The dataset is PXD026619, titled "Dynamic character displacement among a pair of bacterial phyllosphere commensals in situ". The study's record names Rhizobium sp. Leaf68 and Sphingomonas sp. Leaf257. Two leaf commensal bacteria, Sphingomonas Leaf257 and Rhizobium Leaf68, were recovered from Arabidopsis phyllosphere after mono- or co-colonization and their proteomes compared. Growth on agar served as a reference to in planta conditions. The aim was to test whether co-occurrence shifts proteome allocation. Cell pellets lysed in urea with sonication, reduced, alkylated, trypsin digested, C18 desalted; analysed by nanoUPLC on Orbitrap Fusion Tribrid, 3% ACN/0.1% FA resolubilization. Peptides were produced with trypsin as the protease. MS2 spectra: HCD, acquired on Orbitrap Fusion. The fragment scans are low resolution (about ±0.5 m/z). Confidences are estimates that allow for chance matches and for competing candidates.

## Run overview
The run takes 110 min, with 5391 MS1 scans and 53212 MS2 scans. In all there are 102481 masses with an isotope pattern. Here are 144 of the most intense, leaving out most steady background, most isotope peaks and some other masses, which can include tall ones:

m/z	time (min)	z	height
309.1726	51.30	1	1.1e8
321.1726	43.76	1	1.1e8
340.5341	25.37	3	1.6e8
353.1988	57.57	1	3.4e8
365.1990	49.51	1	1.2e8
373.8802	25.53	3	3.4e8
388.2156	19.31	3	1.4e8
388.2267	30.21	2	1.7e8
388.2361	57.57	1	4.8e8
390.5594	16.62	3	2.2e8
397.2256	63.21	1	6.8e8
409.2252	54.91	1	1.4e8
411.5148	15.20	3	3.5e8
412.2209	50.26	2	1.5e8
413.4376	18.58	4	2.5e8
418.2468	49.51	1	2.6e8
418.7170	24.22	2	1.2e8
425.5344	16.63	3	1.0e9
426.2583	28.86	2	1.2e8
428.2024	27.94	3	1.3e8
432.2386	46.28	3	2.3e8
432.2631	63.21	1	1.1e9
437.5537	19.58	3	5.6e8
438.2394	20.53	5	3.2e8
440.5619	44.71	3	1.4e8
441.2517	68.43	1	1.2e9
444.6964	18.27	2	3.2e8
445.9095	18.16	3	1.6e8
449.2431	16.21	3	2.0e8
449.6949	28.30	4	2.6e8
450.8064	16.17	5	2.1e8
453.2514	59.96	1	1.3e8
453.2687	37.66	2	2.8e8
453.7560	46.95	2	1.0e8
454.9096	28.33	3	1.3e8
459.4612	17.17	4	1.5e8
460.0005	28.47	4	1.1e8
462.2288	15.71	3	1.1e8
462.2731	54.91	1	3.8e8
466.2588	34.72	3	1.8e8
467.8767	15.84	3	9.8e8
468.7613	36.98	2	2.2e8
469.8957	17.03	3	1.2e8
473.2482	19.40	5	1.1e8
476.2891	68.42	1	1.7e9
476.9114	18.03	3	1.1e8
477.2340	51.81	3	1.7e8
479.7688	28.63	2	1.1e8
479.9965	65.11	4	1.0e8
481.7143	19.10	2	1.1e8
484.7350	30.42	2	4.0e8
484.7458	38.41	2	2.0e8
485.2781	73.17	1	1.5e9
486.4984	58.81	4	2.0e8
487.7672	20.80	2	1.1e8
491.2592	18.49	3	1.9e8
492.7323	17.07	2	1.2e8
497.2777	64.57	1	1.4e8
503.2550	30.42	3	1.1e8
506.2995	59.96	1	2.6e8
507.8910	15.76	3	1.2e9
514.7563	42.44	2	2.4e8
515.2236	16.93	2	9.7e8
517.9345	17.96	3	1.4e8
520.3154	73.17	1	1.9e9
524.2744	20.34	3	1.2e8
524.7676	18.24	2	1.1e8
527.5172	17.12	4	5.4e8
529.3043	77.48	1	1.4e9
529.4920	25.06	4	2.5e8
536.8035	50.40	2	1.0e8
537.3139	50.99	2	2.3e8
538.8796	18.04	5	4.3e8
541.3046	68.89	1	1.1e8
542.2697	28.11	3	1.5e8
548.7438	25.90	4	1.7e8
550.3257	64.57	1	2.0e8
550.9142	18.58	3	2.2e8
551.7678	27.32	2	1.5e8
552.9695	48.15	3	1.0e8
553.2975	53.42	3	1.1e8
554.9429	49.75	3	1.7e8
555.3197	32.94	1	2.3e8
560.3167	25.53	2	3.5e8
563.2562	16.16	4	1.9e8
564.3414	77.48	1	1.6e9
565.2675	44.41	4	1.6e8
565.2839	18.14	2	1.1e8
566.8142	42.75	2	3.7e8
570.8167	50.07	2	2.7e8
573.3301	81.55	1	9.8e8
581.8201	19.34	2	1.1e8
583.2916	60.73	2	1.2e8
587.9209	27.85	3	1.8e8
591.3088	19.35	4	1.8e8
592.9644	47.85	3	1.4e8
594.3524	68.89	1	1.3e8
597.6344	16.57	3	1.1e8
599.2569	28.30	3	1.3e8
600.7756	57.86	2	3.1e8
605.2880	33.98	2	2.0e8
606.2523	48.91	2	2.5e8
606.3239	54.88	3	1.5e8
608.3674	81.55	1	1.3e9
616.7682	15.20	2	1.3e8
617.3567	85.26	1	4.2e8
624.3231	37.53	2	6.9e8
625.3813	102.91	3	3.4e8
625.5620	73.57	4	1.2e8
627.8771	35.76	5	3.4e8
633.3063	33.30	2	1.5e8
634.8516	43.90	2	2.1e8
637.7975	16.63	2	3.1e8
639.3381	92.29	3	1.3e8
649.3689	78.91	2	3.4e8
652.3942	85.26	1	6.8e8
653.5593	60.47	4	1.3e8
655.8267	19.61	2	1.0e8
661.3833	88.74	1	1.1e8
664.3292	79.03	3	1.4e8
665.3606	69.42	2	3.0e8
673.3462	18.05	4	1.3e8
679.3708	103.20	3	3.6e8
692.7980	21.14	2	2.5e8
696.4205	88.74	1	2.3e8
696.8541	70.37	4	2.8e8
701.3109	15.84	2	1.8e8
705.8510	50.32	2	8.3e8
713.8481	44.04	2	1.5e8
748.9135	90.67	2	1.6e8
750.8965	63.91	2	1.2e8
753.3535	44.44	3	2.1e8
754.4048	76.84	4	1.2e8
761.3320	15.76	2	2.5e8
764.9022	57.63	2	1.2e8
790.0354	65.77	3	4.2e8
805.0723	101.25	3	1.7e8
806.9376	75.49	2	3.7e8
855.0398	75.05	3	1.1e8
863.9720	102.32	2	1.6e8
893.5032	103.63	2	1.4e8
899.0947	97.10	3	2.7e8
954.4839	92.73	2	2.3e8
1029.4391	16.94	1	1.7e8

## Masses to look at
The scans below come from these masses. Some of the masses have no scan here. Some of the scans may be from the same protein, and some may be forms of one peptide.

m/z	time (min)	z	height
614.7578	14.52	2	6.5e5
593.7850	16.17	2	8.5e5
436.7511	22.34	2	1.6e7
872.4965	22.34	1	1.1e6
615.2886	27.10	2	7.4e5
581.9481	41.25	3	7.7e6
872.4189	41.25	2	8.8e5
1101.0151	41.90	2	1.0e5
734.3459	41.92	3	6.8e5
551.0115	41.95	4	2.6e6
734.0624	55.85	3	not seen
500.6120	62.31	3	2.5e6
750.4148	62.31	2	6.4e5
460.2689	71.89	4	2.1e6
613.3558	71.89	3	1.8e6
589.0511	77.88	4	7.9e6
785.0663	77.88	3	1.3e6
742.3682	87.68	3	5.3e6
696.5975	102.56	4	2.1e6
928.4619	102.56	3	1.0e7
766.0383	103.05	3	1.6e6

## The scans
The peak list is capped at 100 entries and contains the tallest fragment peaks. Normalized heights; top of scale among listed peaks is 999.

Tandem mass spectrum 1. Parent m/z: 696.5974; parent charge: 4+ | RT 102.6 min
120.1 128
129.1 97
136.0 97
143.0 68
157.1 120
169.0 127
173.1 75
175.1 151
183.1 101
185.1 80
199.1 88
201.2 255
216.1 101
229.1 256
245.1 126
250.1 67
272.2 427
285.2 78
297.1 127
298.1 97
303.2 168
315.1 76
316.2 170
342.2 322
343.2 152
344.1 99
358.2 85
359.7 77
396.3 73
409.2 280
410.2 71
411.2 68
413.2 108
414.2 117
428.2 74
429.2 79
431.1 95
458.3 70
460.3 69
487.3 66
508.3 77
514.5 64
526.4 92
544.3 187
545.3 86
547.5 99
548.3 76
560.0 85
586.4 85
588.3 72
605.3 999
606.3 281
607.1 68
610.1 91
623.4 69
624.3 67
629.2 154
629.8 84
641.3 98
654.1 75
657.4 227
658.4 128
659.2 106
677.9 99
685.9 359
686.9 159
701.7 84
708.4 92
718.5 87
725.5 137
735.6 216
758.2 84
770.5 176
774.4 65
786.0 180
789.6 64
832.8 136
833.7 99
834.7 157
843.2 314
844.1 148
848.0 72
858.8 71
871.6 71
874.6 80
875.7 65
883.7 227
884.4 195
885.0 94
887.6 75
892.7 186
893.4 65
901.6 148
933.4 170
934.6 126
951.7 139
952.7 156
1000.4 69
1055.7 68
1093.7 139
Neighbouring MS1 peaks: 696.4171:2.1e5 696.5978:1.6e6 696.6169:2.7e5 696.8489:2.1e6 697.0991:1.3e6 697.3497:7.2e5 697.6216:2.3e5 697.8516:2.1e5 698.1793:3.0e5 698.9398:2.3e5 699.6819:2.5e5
Annotated peaks: {"y1": 175.1, "y2": 272.2, "y3": 409.2, "y4": 508.3, "y5": 605.3, "y5^2+": 303.2, "y6": 718.5, "y6^2+": 359.7, "y9": 1093.7, "y9^2+": 547.5, "y11^2+": 685.9, "y12^2+": 735.6, "y14^2+": 843.2, "y15^2+": 892.7, "b2": 229.1, "b3": 342.2, "b4": 429.2, "b5": 544.3, "b6": 657.4, "b9": 1000.4, "y1-H2O": 157.1, "y5-NH3": 588.3, "a2": 201.2, "y13^2+ or y20^3+": 786.0, "Y immonium": 136.0, "y3 13C": 410.2, "b5 13C": 545.3, "y5 13C": 606.3, "b6 13C": 658.4}
Sequence: LDLSDIDEVVNTVNYC(cam)TNLPVHPR
Estimated probability: 0.99
Runners-up: none in contention
Source protein: 2-isopropylmalate synthase (leuA, A0ABU5LSE4, Sphingomonas sanguinis)

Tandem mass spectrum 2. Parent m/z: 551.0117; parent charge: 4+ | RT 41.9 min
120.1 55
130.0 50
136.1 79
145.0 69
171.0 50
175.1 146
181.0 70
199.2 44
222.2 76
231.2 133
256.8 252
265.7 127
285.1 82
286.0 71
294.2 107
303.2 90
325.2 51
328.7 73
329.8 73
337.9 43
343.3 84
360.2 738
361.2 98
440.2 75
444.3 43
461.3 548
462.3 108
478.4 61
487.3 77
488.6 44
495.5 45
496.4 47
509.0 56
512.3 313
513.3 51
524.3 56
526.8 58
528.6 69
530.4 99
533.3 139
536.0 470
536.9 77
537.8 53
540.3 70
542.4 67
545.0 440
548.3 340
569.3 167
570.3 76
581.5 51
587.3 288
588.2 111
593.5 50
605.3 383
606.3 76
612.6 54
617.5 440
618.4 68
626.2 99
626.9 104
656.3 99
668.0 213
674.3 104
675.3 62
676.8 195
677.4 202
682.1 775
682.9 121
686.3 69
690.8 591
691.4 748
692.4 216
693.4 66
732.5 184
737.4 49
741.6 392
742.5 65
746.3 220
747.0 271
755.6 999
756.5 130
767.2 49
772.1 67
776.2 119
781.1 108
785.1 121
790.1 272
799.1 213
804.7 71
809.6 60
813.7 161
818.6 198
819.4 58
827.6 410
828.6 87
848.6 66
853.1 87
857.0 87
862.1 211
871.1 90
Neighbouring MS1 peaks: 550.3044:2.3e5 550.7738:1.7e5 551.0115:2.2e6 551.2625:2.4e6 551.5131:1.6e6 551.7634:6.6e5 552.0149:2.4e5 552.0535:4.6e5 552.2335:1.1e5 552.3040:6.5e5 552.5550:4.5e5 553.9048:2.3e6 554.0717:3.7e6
Annotated peaks: {"y1": 175.1, "y3": 360.2, "y4": 461.3, "y4^2+": 231.2, "y5": 548.3, "y7": 692.4, "b9^2+": 545.0, "b11^2+": 690.8, "b12^2+": 755.6, "b14^2+": 827.6, "b15^2+": 871.1, "y7-H2O": 674.3, "b4-H2O": 440.2, "b6-H2O": 686.3, "b9-H2O^2+": 536.0, "b10-H2O^2+": 617.5, "b11-H2O^2+": 682.1, "b12-H2O^2+": 746.3, "b14-H2O^2+": 818.6, "b15-H2O^2+": 862.1, "y14^3+ or b13^3+": 533.3, "b5-H2O or y6-H2O": 587.3, "y6 or b5": 605.3, "b13-H2O^2+ or y14-H2O^2+": 790.1, "y14^2+ or b13^2+": 799.1, "F immonium": 120.1, "Y immonium": 136.1, "y3 13C": 361.2, "y4 13C": 462.3, "y7 13C": 693.4}
Sequence: EGDRFVLRDYEESGSTGQR
Estimated probability: 0.99
Runners-up: none in contention
Source protein: 2-isopropylmalate synthase (leuA, A0ABU5LSE4, Sphingomonas sanguinis)

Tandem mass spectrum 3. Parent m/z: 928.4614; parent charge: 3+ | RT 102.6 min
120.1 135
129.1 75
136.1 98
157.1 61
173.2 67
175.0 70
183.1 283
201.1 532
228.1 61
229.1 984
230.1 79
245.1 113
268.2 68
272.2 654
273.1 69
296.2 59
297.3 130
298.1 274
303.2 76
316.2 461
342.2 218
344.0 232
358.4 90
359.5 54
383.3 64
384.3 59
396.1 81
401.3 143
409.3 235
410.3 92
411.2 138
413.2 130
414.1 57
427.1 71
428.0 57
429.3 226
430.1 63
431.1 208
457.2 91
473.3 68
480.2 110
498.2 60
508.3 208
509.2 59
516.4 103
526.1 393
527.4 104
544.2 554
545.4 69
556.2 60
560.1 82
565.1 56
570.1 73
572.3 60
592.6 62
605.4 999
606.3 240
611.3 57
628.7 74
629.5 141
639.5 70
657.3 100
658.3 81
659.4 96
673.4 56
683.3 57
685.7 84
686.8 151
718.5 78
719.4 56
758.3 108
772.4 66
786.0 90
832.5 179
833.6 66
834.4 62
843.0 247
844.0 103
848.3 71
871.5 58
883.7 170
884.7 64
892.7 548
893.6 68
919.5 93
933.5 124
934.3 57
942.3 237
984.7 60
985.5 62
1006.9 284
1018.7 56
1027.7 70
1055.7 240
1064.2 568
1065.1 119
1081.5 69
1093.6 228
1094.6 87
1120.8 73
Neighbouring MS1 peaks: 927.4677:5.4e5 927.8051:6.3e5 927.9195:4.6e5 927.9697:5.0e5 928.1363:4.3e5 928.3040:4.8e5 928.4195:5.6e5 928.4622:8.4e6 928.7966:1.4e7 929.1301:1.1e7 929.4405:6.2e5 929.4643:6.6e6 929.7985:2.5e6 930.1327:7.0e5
The same neutral mass as scan 1, in a different charge state and at about the same time. Recurring here: scan 1's y3, y4, y5, y5^2+, y6, y9, y14^2+ and y15^2+.
Annotated peaks: {"y2": 272.2, "y3": 409.3, "y4": 508.3, "y5": 605.4, "y5^2+": 303.2, "y6": 718.5, "y7": 832.5, "y8": 933.5, "y9": 1093.6, "y14^2+": 843.0, "y15^2+": 892.7, "y16^2+": 942.3, "y18^2+": 1064.2, "y19^2+": 1120.8, "b2": 229.1, "b3": 342.2, "b4": 429.3, "b5": 544.2, "b6": 657.3, "b7": 772.4, "y1-H2O": 157.1, "b4-H2O": 411.2, "a2": 201.1, "y13^2+ or y20^3+": 786.0, "Y immonium": 136.1, "y4 13C": 509.2, "b5 13C": 545.4, "y5 13C": 606.3, "y7 13C": 833.6, "y9 13C": 1094.6}
Sequence: LDLSDIDEVVNTVNYC(cam)TNLPVHPR
Estimated probability: 0.99
Runners-up: none in contention
Source protein: 2-isopropylmalate synthase (leuA, A0ABU5LSE4, Sphingomonas sanguinis)

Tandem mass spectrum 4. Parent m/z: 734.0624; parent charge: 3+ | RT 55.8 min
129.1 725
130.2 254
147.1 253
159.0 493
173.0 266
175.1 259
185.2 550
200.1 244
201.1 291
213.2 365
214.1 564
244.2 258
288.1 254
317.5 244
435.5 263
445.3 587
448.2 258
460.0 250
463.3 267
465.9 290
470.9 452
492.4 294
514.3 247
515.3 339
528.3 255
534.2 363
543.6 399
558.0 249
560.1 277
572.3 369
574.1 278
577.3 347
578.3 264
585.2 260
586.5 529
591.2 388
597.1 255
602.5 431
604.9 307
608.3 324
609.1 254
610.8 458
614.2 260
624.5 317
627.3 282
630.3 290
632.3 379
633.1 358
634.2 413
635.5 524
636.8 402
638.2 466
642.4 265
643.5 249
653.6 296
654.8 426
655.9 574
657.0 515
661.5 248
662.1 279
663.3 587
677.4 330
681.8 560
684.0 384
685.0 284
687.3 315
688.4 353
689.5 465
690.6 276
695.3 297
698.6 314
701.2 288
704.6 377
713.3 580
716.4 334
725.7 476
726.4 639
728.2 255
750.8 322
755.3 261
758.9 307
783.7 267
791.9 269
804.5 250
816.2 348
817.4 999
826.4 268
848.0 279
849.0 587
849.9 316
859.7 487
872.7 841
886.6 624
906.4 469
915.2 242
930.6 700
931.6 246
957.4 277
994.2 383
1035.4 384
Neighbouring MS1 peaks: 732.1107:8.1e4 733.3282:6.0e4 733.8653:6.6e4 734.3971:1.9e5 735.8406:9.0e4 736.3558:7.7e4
Annotated peaks: {"y1": 147.1, "y4": 445.3, "y6": 688.4, "y7": 817.4, "y8": 930.6, "y8^2+": 465.9, "y10^2+": 608.3, "y14^2+": 750.8, "y17^2+": 886.6, "y19^2+": 994.2, "y19^3+": 663.3, "b2": 214.1, "b12^2+": 586.5, "y1-H2O": 129.1, "b7 or y20^3+": 701.2, "parent-H2O^3+": 728.2, "W immonium": 159.0, "y8 13C": 931.6}
Sequence: VNSQSGKGGVAWVIEQDKGLK
Estimated probability: 0.99
Runners-up: none in contention
Source protein: 2-isopropylmalate synthase (leuA, A0ABU5LSE4, Sphingomonas sanguinis)

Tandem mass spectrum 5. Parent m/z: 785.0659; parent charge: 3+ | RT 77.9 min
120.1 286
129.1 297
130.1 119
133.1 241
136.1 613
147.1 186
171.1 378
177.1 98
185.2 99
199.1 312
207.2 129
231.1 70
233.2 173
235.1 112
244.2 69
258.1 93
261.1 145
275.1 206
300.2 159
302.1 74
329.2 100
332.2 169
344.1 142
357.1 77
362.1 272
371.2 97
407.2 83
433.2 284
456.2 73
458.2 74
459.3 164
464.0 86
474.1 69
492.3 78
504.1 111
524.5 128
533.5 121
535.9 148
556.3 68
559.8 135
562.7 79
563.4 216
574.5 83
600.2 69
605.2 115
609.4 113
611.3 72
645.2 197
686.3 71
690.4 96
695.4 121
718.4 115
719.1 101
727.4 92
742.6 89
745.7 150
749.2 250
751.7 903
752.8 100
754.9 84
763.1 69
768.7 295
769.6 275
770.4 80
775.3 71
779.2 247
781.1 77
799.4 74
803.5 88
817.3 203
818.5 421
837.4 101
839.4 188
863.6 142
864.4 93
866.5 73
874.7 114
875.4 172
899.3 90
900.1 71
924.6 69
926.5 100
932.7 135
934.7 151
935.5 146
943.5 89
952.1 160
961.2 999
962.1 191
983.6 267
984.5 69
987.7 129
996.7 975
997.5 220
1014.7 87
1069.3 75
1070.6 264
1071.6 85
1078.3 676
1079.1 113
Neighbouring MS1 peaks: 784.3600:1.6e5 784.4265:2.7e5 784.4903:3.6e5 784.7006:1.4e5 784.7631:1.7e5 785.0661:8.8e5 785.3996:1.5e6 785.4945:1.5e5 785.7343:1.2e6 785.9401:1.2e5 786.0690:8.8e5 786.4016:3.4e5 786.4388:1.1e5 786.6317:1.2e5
Annotated peaks: {"y1": 147.1, "y2": 275.1, "y4": 459.3, "y5": 574.5, "y7": 839.4, "y8": 926.5, "y9^2+": 492.3, "y10": 1070.6, "y11^2+": 609.4, "y13^2+": 695.4, "y15^2+": 818.5, "y17^2+": 932.7, "y18^2+": 961.2, "y19^2+": 996.7, "y20^2+": 1078.3, "y21^3+": 751.7, "b2": 199.1, "b3": 362.1, "b4": 433.2, "b6": 605.2, "b7": 718.4, "y3-NH3": 371.2, "y5-H2O": 556.3, "b3-H2O": 344.1, "b8-H2O": 799.4, "a2": 171.1, "y8^2+ or y13^3+": 464.0, "b8 or b16-H2O^2+": 817.3, "y9 or b19^2+": 983.6, "parent-H2O^3+": 779.2, "F immonium": 120.1, "Y immonium": 136.1, "y10 13C": 1071.6}
Sequence: TPYAGDLVFTAFSGSHQDAIKK
Estimated probability: 0.99
Runners-up: none in contention
Source protein: 2-isopropylmalate synthase (leuA, A0ABU5LSE4, Sphingomonas sanguinis)

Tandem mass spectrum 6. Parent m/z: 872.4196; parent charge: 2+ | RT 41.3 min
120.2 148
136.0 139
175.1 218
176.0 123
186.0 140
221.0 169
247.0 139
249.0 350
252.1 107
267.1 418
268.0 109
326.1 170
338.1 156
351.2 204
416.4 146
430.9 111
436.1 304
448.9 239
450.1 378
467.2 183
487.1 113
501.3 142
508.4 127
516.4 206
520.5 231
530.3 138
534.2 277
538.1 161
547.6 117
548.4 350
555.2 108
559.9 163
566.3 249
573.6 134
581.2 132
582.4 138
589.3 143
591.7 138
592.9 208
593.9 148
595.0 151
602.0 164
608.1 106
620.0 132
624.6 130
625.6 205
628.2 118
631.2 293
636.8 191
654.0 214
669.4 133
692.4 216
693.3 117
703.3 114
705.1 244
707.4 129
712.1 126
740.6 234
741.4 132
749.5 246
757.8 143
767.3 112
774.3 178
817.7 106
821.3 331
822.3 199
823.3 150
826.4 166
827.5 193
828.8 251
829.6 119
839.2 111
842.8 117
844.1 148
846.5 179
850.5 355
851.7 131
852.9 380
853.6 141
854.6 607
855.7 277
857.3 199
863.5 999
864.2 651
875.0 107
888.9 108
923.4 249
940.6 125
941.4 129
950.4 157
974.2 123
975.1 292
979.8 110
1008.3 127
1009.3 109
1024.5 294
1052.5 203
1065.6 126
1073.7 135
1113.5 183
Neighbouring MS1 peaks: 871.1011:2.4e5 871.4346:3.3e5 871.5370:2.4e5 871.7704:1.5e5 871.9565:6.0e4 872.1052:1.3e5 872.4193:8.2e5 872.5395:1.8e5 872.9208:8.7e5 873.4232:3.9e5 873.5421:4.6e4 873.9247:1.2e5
Compared with scan 2, the neutral mass is about 457.19 Da lighter. Recurring here: scan 2's y1, y5 and y7.
Annotated peaks: {"y1": 175.1, "y5": 548.4, "y7": 692.4, "y8": 821.3, "y9": 950.4, "y10": 1113.5, "y13^2+": 749.5, "b2": 247.0, "b4": 516.4, "b5": 631.2, "b7": 923.4, "b8": 1052.5, "y5-H2O": 530.3, "parent-H2O^2+": 863.5, "Y immonium": 136.0, "y7 13C": 693.3, "y8 13C": 822.3}
Sequence: FVLRDYEESGSTGQR
Estimated probability: 0.99
Runners-up: none in contention
Source protein: 2-isopropylmalate synthase (leuA, A0ABU5LSE4, Sphingomonas sanguinis)

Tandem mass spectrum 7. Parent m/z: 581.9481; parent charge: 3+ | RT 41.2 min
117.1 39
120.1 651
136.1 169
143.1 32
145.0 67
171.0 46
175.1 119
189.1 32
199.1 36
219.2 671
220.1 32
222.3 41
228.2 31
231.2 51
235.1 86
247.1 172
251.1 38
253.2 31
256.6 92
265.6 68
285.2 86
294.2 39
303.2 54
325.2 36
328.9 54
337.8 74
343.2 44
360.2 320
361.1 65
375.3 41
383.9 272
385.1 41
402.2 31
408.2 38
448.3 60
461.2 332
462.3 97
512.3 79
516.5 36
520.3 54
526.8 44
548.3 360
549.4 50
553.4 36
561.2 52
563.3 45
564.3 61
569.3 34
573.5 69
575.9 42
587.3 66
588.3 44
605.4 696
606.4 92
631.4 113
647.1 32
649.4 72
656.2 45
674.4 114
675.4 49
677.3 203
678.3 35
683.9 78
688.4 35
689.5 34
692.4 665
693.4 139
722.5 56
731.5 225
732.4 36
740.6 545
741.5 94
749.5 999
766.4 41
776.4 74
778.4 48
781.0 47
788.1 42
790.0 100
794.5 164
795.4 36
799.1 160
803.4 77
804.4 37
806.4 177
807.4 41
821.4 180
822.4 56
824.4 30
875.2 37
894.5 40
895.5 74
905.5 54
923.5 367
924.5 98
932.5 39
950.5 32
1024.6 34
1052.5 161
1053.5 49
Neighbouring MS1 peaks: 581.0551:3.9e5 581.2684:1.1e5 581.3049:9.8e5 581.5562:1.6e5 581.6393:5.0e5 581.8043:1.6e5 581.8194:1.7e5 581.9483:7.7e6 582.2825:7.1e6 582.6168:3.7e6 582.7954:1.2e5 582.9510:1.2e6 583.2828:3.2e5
Same neutral mass as scan 6, at another charge and at about the same time. The peaks in common include that scan's b7, b8, y1, y5, y7, y8, y9 and y13^2+.
Annotated peaks: {"y1": 175.1, "y2": 303.2, "y3": 360.2, "y4": 461.2, "y5": 548.3, "y6": 605.4, "y7": 692.4, "y8": 821.4, "y9": 950.5, "y13^2+": 749.5, "y14^2+": 799.1, "b2": 247.1, "b4": 516.5, "b5": 631.4, "b6": 794.5, "b7": 923.5, "b8": 1052.5, "b8^2+": 526.8, "y2-H2O": 285.2, "y6-H2O": 587.3, "y13-H2O^2+": 740.6, "y14-H2O^2+": 790.0, "b7-H2O": 905.5, "a2": 219.2, "F immonium": 120.1, "Y immonium": 136.1, "y3 13C": 361.1, "y5 13C": 549.4, "y6 13C": 606.4, "y7 13C": 693.4, "b6 13C": 795.4, "y8 13C": 822.4, "b7 13C": 924.5, "b8 13C": 1053.5}
Sequence: FVLRDYEESGSTGQR
Estimated probability: 0.99
Runners-up: none in contention
Source protein: 2-isopropylmalate synthase (leuA, A0ABU5LSE4, Sphingomonas sanguinis)

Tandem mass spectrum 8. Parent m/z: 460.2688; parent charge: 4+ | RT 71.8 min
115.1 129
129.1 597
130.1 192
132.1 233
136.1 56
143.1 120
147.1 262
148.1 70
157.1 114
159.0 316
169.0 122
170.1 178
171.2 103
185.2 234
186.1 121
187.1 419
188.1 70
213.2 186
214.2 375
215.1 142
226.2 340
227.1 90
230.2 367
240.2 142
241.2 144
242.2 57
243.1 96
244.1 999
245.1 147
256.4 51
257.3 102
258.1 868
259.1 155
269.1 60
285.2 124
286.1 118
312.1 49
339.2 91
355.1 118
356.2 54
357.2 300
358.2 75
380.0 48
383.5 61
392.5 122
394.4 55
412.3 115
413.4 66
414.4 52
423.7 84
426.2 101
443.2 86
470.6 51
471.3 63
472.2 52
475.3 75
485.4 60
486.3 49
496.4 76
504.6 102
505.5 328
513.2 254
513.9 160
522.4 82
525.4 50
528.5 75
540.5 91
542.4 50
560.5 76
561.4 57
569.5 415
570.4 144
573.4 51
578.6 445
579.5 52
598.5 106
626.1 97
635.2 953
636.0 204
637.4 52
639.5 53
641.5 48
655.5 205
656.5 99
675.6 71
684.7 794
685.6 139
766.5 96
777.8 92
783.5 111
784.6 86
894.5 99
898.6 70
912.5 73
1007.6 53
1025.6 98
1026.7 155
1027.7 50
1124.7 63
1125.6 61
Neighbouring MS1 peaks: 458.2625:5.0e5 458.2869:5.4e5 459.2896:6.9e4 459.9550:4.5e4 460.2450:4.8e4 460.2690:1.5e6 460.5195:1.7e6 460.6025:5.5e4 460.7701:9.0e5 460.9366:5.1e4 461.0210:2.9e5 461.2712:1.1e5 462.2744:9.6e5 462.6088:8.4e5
Annotated peaks: {"y1": 147.1, "y2": 244.1, "y3": 357.2, "y4": 485.4, "y5": 598.5, "y6": 655.5, "y7": 783.5, "y7^2+": 392.5, "y8": 898.6, "y9": 1026.7, "y10^2+": 578.6, "y11^2+": 635.2, "y12^2+": 684.7, "y13^2+": 777.8, "b2": 115.1, "b3": 214.2, "b4": 285.2, "b5": 471.3, "y1-H2O": 129.1, "y2-H2O": 226.2, "y3-H2O": 339.2, "y7-NH3": 766.5, "y10-H2O^2+ or y15-H2O^3+": 569.5, "W immonium": 159.0, "y3 13C": 358.2, "y6 13C": 656.5, "y9 13C": 1027.7}
Sequence: GGVAWVIEQDKGLKLPK
Estimated probability: 0.99
Runners-up: none in contention
Source protein: 2-isopropylmalate synthase (leuA, A0ABU5LSE4, Sphingomonas sanguinis)

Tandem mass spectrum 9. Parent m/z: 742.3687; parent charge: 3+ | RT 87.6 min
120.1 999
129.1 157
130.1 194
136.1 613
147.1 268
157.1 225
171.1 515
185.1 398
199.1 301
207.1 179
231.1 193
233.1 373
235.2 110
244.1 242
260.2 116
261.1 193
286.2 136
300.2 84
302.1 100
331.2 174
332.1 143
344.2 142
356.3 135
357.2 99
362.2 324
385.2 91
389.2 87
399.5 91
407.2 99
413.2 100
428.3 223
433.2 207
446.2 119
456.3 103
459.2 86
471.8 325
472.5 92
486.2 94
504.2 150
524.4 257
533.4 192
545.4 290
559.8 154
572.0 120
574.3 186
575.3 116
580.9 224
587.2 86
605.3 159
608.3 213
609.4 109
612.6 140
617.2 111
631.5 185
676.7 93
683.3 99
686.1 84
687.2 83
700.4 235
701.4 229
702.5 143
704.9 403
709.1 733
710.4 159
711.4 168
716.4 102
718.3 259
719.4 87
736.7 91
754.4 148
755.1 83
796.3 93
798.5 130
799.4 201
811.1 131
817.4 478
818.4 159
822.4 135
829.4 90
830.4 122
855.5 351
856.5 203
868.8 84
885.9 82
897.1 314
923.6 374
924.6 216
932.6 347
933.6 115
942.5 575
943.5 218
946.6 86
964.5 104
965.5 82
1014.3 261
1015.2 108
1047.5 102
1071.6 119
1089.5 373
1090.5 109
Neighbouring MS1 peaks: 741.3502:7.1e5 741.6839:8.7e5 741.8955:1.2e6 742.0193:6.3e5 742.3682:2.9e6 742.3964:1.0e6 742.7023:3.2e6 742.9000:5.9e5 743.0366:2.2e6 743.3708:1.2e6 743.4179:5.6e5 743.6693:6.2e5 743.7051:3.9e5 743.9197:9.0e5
Relative to scan 5, this peptide measures about 128.09 Da lighter. The peaks in common include that scan's b2, b3, b4, b6, b7 and y1. Shifted by that mass: scan 5's y4 to 331.2 (y3 here), y5 to 446.2 (y4 here), y7 to 711.4 (y6 here), y8 to 798.5 (y7 here), y10 to 942.5 (y9 here).
Annotated peaks: {"y1": 147.1, "y2": 260.2, "y3": 331.2, "y4": 446.2, "y5": 574.3, "y6": 711.4, "y7": 798.5, "y8": 855.5, "y9": 942.5, "y9^2+": 471.8, "y10": 1089.5, "y10^2+": 545.4, "y11^2+": 580.9, "y12^2+": 631.5, "y13^2+": 704.9, "y14^2+": 754.4, "y15^2+": 811.1, "y17^2+": 897.1, "y18^2+": 932.6, "y19^2+": 1014.3, "y20^3+": 709.1, "b2": 199.1, "b3": 362.2, "b4": 433.2, "b6": 605.3, "b7": 718.3, "b8": 817.4, "b9": 964.5, "b10^2+": 533.4, "b13^2+": 686.1, "y1-H2O": 129.1, "y1-NH3": 130.1, "b3-H2O": 344.2, "b6-H2O": 587.2, "b7-H2O": 700.4, "b8-H2O": 799.4, "b10-H2O": 1047.5, "a2": 171.1, "y4-H2O or y8^2+": 428.3, "F immonium": 120.1, "Y immonium": 136.1, "b7 13C": 719.4, "b8 13C": 818.4, "y8 13C": 856.5, "y9 13C": 943.5, "b9 13C": 965.5, "y10 13C": 1090.5}
Sequence: TPYAGDLVFTAFSGSHQDAIK
Estimated probability: 0.99
Runners-up: none in contention
Source protein: 2-isopropylmalate synthase (leuA, A0ABU5LSE4, Sphingomonas sanguinis)

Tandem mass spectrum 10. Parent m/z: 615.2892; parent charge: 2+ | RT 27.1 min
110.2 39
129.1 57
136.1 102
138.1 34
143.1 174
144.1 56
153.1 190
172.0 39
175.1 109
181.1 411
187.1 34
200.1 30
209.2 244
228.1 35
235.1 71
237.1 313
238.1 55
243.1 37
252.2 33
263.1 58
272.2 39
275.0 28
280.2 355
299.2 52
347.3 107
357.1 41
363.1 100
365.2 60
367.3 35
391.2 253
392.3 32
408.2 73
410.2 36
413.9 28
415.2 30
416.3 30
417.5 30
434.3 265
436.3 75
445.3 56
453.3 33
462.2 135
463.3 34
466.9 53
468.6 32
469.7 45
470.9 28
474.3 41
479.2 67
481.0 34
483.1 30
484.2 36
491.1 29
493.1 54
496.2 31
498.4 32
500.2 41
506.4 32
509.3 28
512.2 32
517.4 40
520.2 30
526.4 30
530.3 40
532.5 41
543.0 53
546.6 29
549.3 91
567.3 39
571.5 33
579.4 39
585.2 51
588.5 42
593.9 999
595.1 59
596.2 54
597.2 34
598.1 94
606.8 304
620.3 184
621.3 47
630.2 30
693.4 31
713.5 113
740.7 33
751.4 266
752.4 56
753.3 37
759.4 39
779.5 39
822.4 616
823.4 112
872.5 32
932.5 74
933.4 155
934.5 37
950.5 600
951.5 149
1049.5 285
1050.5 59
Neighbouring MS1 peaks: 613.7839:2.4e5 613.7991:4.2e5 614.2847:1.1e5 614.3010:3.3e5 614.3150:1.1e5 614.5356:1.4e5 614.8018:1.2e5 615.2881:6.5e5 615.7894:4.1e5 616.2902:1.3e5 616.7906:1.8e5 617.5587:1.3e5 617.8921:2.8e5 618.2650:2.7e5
Annotated peaks: {"y1": 175.1, "y3": 363.1, "y4": 434.3, "y5": 549.3, "y6": 620.3, "y7": 751.4, "y8": 822.4, "y9": 950.5, "y10": 1049.5, "b1": 181.1, "b2": 280.2, "b3": 408.2, "b4": 479.2, "y4-H2O": 416.3, "y9-H2O": 932.5, "y9-NH3": 933.4, "b3-NH3": 391.2, "b4-NH3": 462.2, "a1": 153.1, "a2": 252.2, "b3-NH3 13C": 392.3, "b4-NH3 13C": 463.3, "y6 13C": 621.3, "y7 13C": 752.4, "y8 13C": 823.4, "y9-NH3 13C": 934.5, "y10 13C": 1050.5}
Sequence: (carb)-HVQAMADATSR
Estimated probability: 0.85
Runners-up: none in contention
Source protein: 2-isopropylmalate synthase (leuA, A0ABU5LSE4, Sphingomonas sanguinis)

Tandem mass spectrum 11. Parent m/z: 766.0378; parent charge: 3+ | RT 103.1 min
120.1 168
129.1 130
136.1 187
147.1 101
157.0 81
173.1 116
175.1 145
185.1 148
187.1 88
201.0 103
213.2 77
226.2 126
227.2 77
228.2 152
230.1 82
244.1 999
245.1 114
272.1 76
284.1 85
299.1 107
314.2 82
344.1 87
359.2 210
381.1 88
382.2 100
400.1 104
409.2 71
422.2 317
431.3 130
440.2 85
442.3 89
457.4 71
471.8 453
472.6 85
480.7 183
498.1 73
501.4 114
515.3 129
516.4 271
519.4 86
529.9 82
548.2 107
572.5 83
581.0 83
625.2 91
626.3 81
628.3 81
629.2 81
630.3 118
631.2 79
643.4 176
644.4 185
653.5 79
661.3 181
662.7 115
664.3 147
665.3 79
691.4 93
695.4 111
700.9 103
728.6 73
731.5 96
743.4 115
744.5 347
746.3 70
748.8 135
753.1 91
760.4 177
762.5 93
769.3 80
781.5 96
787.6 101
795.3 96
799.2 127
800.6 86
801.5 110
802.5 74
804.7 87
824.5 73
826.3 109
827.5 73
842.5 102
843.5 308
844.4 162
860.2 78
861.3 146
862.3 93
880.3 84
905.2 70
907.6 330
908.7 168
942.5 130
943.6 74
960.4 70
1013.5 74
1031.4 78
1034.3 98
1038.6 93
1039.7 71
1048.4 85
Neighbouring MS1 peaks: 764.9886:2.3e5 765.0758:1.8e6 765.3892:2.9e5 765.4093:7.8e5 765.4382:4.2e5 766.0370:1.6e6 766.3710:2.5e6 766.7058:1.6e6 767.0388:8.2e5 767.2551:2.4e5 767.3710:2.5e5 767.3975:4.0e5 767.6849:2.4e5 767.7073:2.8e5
Annotated peaks: {"y1": 147.1, "y2": 244.1, "y3": 359.2, "y5": 515.3, "y6": 643.4, "y7": 744.5, "y8": 907.6, "y9": 1038.6, "b5": 548.2, "b6": 661.3, "b7": 760.4, "b10": 1031.4, "b10^2+": 516.4, "b13^2+": 695.4, "y2-H2O": 226.2, "b8-H2O": 843.5, "b9-H2O": 942.5, "b10-H2O": 1013.5, "Y immonium": 136.1, "y8 13C": 908.7, "b9-H2O 13C": 943.6, "y9 13C": 1039.7}
Sequence: TGNC(cam)DLVTVALNMYTQGVDPK
Estimated probability: 0.99
Runners-up: none in contention
Source protein: 2-isopropylmalate synthase (leuA, A0ABU5LSE4, Sphingomonas sanguinis)

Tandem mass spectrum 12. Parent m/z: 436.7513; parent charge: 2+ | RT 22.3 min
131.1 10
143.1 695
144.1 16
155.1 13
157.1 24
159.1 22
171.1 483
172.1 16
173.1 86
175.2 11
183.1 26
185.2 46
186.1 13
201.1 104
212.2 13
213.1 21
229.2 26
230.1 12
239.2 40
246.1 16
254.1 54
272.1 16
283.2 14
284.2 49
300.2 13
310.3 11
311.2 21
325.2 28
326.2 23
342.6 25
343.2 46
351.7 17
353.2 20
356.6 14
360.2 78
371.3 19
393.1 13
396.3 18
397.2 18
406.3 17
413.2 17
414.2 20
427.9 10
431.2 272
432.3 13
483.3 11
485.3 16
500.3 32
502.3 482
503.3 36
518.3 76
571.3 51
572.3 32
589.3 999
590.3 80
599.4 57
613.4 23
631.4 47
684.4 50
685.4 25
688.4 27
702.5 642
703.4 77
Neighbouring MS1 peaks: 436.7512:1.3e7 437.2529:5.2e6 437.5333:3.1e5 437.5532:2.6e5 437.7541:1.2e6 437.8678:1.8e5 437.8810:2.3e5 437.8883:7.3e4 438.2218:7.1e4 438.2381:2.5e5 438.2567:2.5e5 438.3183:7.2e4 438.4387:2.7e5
Annotated peaks: {"y3": 360.2, "y4": 431.2, "y5": 502.3, "y6": 589.3, "y7": 702.5, "b2": 171.1, "b3": 284.2, "y2-NH3": 229.2, "y6-H2O": 571.3, "y7-H2O": 684.4, "b4-H2O": 353.2, "a2": 143.1, "a7": 599.4, "y4 13C": 432.3, "y5 13C": 503.3, "y6 13C": 590.3, "y7 13C": 703.4}
Sequence: AVLSAANRA
Estimated probability: 0.99
Runners-up: none in contention
Source protein: 2-isopropylmalate synthase (leuA, A0ABU5LSE4, Sphingomonas sanguinis)

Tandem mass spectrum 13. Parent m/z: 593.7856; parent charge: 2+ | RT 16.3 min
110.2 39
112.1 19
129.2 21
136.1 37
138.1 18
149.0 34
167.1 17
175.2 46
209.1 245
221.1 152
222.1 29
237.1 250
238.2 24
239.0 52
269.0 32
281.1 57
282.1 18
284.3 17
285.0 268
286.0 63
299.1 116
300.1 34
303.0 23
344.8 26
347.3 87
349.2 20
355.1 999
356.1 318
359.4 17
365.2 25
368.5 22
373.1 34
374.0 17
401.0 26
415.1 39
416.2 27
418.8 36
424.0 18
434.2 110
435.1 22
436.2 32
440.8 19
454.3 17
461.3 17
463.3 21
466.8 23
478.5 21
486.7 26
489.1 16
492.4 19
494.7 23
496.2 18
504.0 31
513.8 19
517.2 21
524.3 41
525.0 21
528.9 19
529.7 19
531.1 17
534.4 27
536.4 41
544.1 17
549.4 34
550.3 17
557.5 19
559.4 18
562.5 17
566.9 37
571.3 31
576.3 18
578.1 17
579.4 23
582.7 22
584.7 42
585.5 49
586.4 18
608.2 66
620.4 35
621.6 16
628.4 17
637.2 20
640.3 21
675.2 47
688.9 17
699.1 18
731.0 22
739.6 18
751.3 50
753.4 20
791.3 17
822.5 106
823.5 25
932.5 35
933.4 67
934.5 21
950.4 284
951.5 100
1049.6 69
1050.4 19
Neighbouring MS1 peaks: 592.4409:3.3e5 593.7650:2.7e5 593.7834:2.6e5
Against scan 10, the neutral mass is about 43.01 Da lighter. Recurring here: that scan's y1, y4, y7, y8, y9 and y10. Shifted by that mass: that scan's b2 to 237.1, b3 to 365.2, b4 to 436.2.
Annotated peaks: {"y1": 175.2, "y4": 434.2, "y7": 751.3, "y8": 822.5, "y9": 950.4, "y10": 1049.6, "b2": 237.1, "b3": 365.2, "b4": 436.2, "y9-H2O": 932.5, "y9-NH3": 933.4, "b3-H2O": 347.3, "a2": 209.1, "y4 13C": 435.1, "y8 13C": 823.5, "y9-NH3 13C": 934.5, "y9 13C": 951.5, "y10 13C": 1050.4}
Sequence: HVQAMADATSR
Estimated probability: 0.99
Runners-up: none in contention
Source protein: 2-isopropylmalate synthase (leuA, A0ABU5LSE4, Sphingomonas sanguinis)

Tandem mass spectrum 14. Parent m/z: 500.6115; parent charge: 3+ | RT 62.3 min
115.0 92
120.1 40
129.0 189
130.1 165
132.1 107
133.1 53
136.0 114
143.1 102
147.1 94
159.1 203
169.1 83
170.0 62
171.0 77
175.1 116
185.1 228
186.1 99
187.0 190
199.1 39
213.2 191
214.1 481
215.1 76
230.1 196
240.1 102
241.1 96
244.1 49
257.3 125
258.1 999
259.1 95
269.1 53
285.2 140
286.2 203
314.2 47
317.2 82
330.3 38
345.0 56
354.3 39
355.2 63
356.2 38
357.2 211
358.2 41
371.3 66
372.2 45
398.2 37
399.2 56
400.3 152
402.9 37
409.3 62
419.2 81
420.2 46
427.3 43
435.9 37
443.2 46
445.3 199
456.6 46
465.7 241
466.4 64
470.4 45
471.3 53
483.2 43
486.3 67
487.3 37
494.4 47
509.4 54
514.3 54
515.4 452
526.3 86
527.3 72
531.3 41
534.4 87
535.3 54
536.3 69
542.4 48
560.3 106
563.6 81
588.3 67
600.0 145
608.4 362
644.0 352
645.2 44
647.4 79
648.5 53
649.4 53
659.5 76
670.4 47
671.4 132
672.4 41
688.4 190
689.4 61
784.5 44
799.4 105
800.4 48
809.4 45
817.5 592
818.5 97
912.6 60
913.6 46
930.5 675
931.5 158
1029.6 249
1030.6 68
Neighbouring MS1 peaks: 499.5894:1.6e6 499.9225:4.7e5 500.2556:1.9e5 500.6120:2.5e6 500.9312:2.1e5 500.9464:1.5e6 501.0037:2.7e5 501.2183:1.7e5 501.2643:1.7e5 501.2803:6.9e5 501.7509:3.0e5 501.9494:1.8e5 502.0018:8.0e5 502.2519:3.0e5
Compared with scan 8, the neutral mass is about 338.23 Da lighter. Recurring here: that scan's b2, b3, b4, b5 and y1. Moved by the same mass, divided by the ion's charge: scan 8's y6 to 317.2 (y3 here), y7 to 445.3 (y4 here), y8 to 560.3 (y5 here), y9 to 688.4 (y6 here), y10^2+ to 409.3 (y7^2+ here).
Annotated peaks: {"y1": 147.1, "y3": 317.2, "y4": 445.3, "y5": 560.3, "y6": 688.4, "y7": 817.5, "y7^2+": 409.3, "y8": 930.5, "y8^2+": 465.7, "y9": 1029.6, "y9^2+": 515.4, "y10^2+": 608.4, "y11^2+": 644.0, "b2": 115.0, "b3": 214.1, "b4": 285.2, "b5": 471.3, "y1-H2O": 129.0, "y4-H2O": 427.3, "y6-NH3": 671.4, "y7-H2O": 799.4, "W immonium": 159.1, "y6-NH3 13C": 672.4, "y6 13C": 689.4, "y7 13C": 818.5, "y8 13C": 931.5, "y9 13C": 1030.6}
Sequence: GGVAWVIEQDKGLK
Estimated probability: 0.99
Runners-up: none in contention
Source protein: 2-isopropylmalate synthase (leuA, A0ABU5LSE4, Sphingomonas sanguinis)

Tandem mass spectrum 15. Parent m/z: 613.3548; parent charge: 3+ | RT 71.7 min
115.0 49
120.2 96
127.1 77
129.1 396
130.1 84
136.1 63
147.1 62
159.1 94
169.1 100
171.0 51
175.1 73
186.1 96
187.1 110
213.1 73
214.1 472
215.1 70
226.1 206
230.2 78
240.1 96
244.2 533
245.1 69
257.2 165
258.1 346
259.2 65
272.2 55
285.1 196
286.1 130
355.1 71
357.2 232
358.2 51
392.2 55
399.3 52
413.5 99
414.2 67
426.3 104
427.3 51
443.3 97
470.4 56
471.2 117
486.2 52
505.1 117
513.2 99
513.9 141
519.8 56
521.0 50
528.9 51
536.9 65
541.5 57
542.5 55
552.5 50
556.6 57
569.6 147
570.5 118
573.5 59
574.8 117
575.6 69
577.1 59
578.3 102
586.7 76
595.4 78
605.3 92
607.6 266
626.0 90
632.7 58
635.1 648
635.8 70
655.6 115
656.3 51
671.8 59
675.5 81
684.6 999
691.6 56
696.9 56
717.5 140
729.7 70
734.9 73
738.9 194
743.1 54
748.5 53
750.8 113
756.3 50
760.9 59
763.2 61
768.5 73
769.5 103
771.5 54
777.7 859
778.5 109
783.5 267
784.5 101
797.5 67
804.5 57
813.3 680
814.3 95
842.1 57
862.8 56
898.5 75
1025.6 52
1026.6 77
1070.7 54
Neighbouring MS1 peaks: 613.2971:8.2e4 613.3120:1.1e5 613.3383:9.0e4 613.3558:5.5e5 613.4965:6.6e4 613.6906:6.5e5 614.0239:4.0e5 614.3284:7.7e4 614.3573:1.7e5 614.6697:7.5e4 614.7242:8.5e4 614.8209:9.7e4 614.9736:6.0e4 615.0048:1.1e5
Same neutral mass as scan 8, in a different charge state and at about the same time. Shared peaks include scan 8's y3, y7, y8, y9, y10^2+, y11^2+, y12^2+ and y13^2+.
Annotated peaks: {"y1": 147.1, "y2": 244.2, "y3": 357.2, "y7": 783.5, "y8": 898.5, "y9": 1026.6, "y9^2+": 513.9, "y10^2+": 578.3, "y11^2+": 635.1, "y12^2+": 684.6, "y13^2+": 777.7, "y14^2+": 813.3, "b2": 115.0, "b3": 214.1, "b4": 285.1, "b5": 471.2, "y1-H2O": 129.1, "y2-H2O": 226.1, "y11-H2O^2+": 626.0, "y12-H2O^2+": 675.5, "a3": 186.1, "a4": 257.2, "parent-H2O^3+": 607.6, "W immonium": 159.1, "y3 13C": 358.2, "y7 13C": 784.5}
Sequence: GGVAWVIEQDKGLKLPK
Estimated probability: 0.99
Runners-up: none in contention
Source protein: 2-isopropylmalate synthase (leuA, A0ABU5LSE4, Sphingomonas sanguinis)

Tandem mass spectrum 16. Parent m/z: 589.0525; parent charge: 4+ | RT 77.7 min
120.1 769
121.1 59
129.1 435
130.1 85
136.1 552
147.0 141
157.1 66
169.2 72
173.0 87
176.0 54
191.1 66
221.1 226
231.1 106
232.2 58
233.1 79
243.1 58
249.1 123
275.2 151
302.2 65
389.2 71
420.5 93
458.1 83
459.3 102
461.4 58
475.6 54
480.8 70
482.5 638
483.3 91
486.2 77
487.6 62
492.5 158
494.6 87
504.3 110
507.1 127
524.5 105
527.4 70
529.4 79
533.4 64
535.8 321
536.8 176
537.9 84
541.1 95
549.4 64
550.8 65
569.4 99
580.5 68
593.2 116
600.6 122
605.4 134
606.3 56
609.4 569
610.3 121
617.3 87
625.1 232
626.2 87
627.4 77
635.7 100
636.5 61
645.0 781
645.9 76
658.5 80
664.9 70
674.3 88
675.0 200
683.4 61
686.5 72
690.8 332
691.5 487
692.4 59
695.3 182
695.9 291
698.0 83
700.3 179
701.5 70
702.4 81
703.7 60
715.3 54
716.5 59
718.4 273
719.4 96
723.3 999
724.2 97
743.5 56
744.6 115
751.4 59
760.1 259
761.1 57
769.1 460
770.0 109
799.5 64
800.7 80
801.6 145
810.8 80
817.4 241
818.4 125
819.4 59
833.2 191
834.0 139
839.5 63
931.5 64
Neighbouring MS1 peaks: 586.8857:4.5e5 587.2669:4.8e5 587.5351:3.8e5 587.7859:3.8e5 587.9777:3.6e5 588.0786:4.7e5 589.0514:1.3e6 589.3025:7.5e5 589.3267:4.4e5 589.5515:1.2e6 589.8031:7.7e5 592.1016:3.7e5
The same neutral mass as scan 5, at another charge and at about the same time. Recurring here: scan 5's b7, y1, y2, y4, y7, y9^2+, y11^2+ and y13^2+.
Annotated peaks: {"y1": 147.0, "y2": 275.2, "y4": 459.3, "y6": 702.4, "y7": 839.5, "y7^2+": 420.5, "y9^2+": 492.5, "y10^2+": 535.8, "y11^2+": 609.4, "y12^2+": 645.0, "y13^2+": 695.3, "y14^2+": 769.1, "b6": 605.4, "b7": 718.4, "b8": 817.4, "y1-H2O": 129.1, "b7-H2O": 700.3, "b8-H2O": 799.5, "F immonium": 120.1, "Y immonium": 136.1, "b6 13C": 606.3, "b7 13C": 719.4}
Sequence: TPYAGDLVFTAFSGSHQDAIKK
Estimated probability: 0.99
Runners-up: none in contention
Source protein: 2-isopropylmalate synthase (leuA, A0ABU5LSE4, Sphingomonas sanguinis)

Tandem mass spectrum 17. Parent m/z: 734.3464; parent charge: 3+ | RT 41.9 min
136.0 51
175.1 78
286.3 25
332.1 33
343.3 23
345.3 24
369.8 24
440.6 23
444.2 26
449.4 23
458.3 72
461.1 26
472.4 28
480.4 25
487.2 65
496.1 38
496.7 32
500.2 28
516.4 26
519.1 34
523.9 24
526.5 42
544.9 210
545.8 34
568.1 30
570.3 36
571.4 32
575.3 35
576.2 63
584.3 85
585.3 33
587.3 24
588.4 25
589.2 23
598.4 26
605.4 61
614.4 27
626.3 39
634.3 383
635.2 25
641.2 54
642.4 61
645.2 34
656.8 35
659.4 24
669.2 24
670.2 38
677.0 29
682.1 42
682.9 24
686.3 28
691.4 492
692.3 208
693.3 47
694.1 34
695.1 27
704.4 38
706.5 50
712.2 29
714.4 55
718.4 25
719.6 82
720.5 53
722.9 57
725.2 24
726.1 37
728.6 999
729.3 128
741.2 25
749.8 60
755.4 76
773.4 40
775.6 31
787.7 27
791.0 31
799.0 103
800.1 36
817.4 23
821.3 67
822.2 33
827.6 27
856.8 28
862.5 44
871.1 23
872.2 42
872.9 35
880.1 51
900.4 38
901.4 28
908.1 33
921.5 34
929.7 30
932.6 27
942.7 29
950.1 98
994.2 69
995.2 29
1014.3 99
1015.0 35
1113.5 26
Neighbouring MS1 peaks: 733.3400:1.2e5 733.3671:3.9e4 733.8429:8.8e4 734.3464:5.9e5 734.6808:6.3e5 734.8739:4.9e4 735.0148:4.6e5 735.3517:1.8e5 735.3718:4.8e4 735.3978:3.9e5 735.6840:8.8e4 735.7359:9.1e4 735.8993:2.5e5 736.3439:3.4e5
Relative to scan 6, the neutral mass is about 457.19 Da heavier. Shared peaks include scan 6's y1, y8 and y10. Shifted by that mass: scan 6's b2 to 704.4 (b6 here).
Annotated peaks: {"y1": 175.1, "y8": 821.3, "y10": 1113.5, "y16^3+": 634.3, "b6": 704.4, "b7": 817.4, "b9^2+": 544.9, "b18^2+": 1014.3, "b13^2+ or y14^2+": 799.0, "parent-H2O^3+": 728.6, "Y immonium": 136.0, "y8 13C": 822.2}
Sequence: EGDRFVLRDYEESGSTGQR
Estimated probability: 0.99
Runners-up: none in contention
Source protein: 2-isopropylmalate synthase (leuA, A0ABU5LSE4, Sphingomonas sanguinis)

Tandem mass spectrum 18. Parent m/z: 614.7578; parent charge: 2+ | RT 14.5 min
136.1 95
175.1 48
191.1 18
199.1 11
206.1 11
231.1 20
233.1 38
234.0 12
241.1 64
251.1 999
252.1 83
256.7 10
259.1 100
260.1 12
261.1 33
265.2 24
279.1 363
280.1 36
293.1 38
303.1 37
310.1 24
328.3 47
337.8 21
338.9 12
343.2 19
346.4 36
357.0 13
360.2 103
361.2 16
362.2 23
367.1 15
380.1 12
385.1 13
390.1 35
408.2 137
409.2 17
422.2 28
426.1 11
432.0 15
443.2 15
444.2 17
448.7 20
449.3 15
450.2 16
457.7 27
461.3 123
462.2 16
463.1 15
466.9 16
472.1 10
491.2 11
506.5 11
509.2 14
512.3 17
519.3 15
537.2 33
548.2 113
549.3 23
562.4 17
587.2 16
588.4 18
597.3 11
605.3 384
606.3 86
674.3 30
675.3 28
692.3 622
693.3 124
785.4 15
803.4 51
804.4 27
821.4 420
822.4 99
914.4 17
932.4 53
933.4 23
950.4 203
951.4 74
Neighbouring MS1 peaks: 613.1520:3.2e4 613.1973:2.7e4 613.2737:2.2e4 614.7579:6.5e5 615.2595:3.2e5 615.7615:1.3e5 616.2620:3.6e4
Against scan 7, this peptide measures about 515.32 Da lighter. Shared peaks include that scan's y2, y3, y4, y5, y6, y7, y8 and y9. Moved by the same mass: scan 7's b6 to 279.1 (b2 here), b7 to 408.2 (b3 here), b8 to 537.2 (b4 here).
Annotated peaks: {"y1": 175.1, "y2": 303.1, "y3": 360.2, "y4": 461.3, "y5": 548.2, "y6": 605.3, "y7": 692.3, "y8": 821.4, "y9": 950.4, "b2": 279.1, "b3": 408.2, "b4": 537.2, "y7-H2O": 674.3, "y8-H2O": 803.4, "y9-H2O": 932.4, "b2-H2O": 261.1, "b3-H2O": 390.1, "a2": 251.1, "Y immonium": 136.1, "y3 13C": 361.2, "b3 13C": 409.2, "y4 13C": 462.2, "y5 13C": 549.3, "y6 13C": 606.3, "y7 13C": 693.3, "y8 13C": 822.4, "y9 13C": 951.4}
Sequence: DYEESGSTGQR
Estimated probability: 0.99
Runners-up: none in contention
Source protein: 2-isopropylmalate synthase (leuA, A0ABU5LSE4, Sphingomonas sanguinis)

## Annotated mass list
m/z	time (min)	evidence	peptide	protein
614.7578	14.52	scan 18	DYEESGSTGQR	leuA
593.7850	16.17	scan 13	HVQAMADATSR	leuA
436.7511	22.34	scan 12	AVLSAANRA	leuA
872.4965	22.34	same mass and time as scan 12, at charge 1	AVLSAANRA	leuA
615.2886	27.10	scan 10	(carb)-HVQAMADATSR	leuA
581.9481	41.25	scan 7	FVLRDYEESGSTGQR	leuA
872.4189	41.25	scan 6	FVLRDYEESGSTGQR	leuA
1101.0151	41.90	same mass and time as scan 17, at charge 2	EGDRFVLRDYEESGSTGQR	leuA
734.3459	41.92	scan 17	EGDRFVLRDYEESGSTGQR	leuA
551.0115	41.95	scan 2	EGDRFVLRDYEESGSTGQR	leuA
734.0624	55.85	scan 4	VNSQSGKGGVAWVIEQDKGLK	leuA
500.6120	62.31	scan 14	GGVAWVIEQDKGLK	leuA
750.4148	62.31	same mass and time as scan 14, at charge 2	GGVAWVIEQDKGLK	leuA
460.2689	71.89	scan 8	GGVAWVIEQDKGLKLPK	leuA
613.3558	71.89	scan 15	GGVAWVIEQDKGLKLPK	leuA
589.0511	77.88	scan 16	TPYAGDLVFTAFSGSHQDAIKK	leuA
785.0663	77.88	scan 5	TPYAGDLVFTAFSGSHQDAIKK	leuA
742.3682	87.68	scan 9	TPYAGDLVFTAFSGSHQDAIK	leuA
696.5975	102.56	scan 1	LDLSDIDEVVNTVNYC(cam)TNLPVHPR	leuA
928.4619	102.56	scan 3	LDLSDIDEVVNTVNYC(cam)TNLPVHPR	leuA
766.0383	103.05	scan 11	TGNC(cam)DLVTVALNMYTQGVDPK	leuA

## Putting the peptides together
- Scans 1, 2, 3, 4, 5, 6, 7, 8, 9, 10, 11, 12, 13, 14, 15, 16, 17 and 18: 12 peptides of 2-isopropylmalate synthase (leuA, A0ABU5LSE4, Sphingomonas sanguinis). These scans cover residues 278-344, 379-402, 411-421, 440-458 and 544-552 of its 552 residues.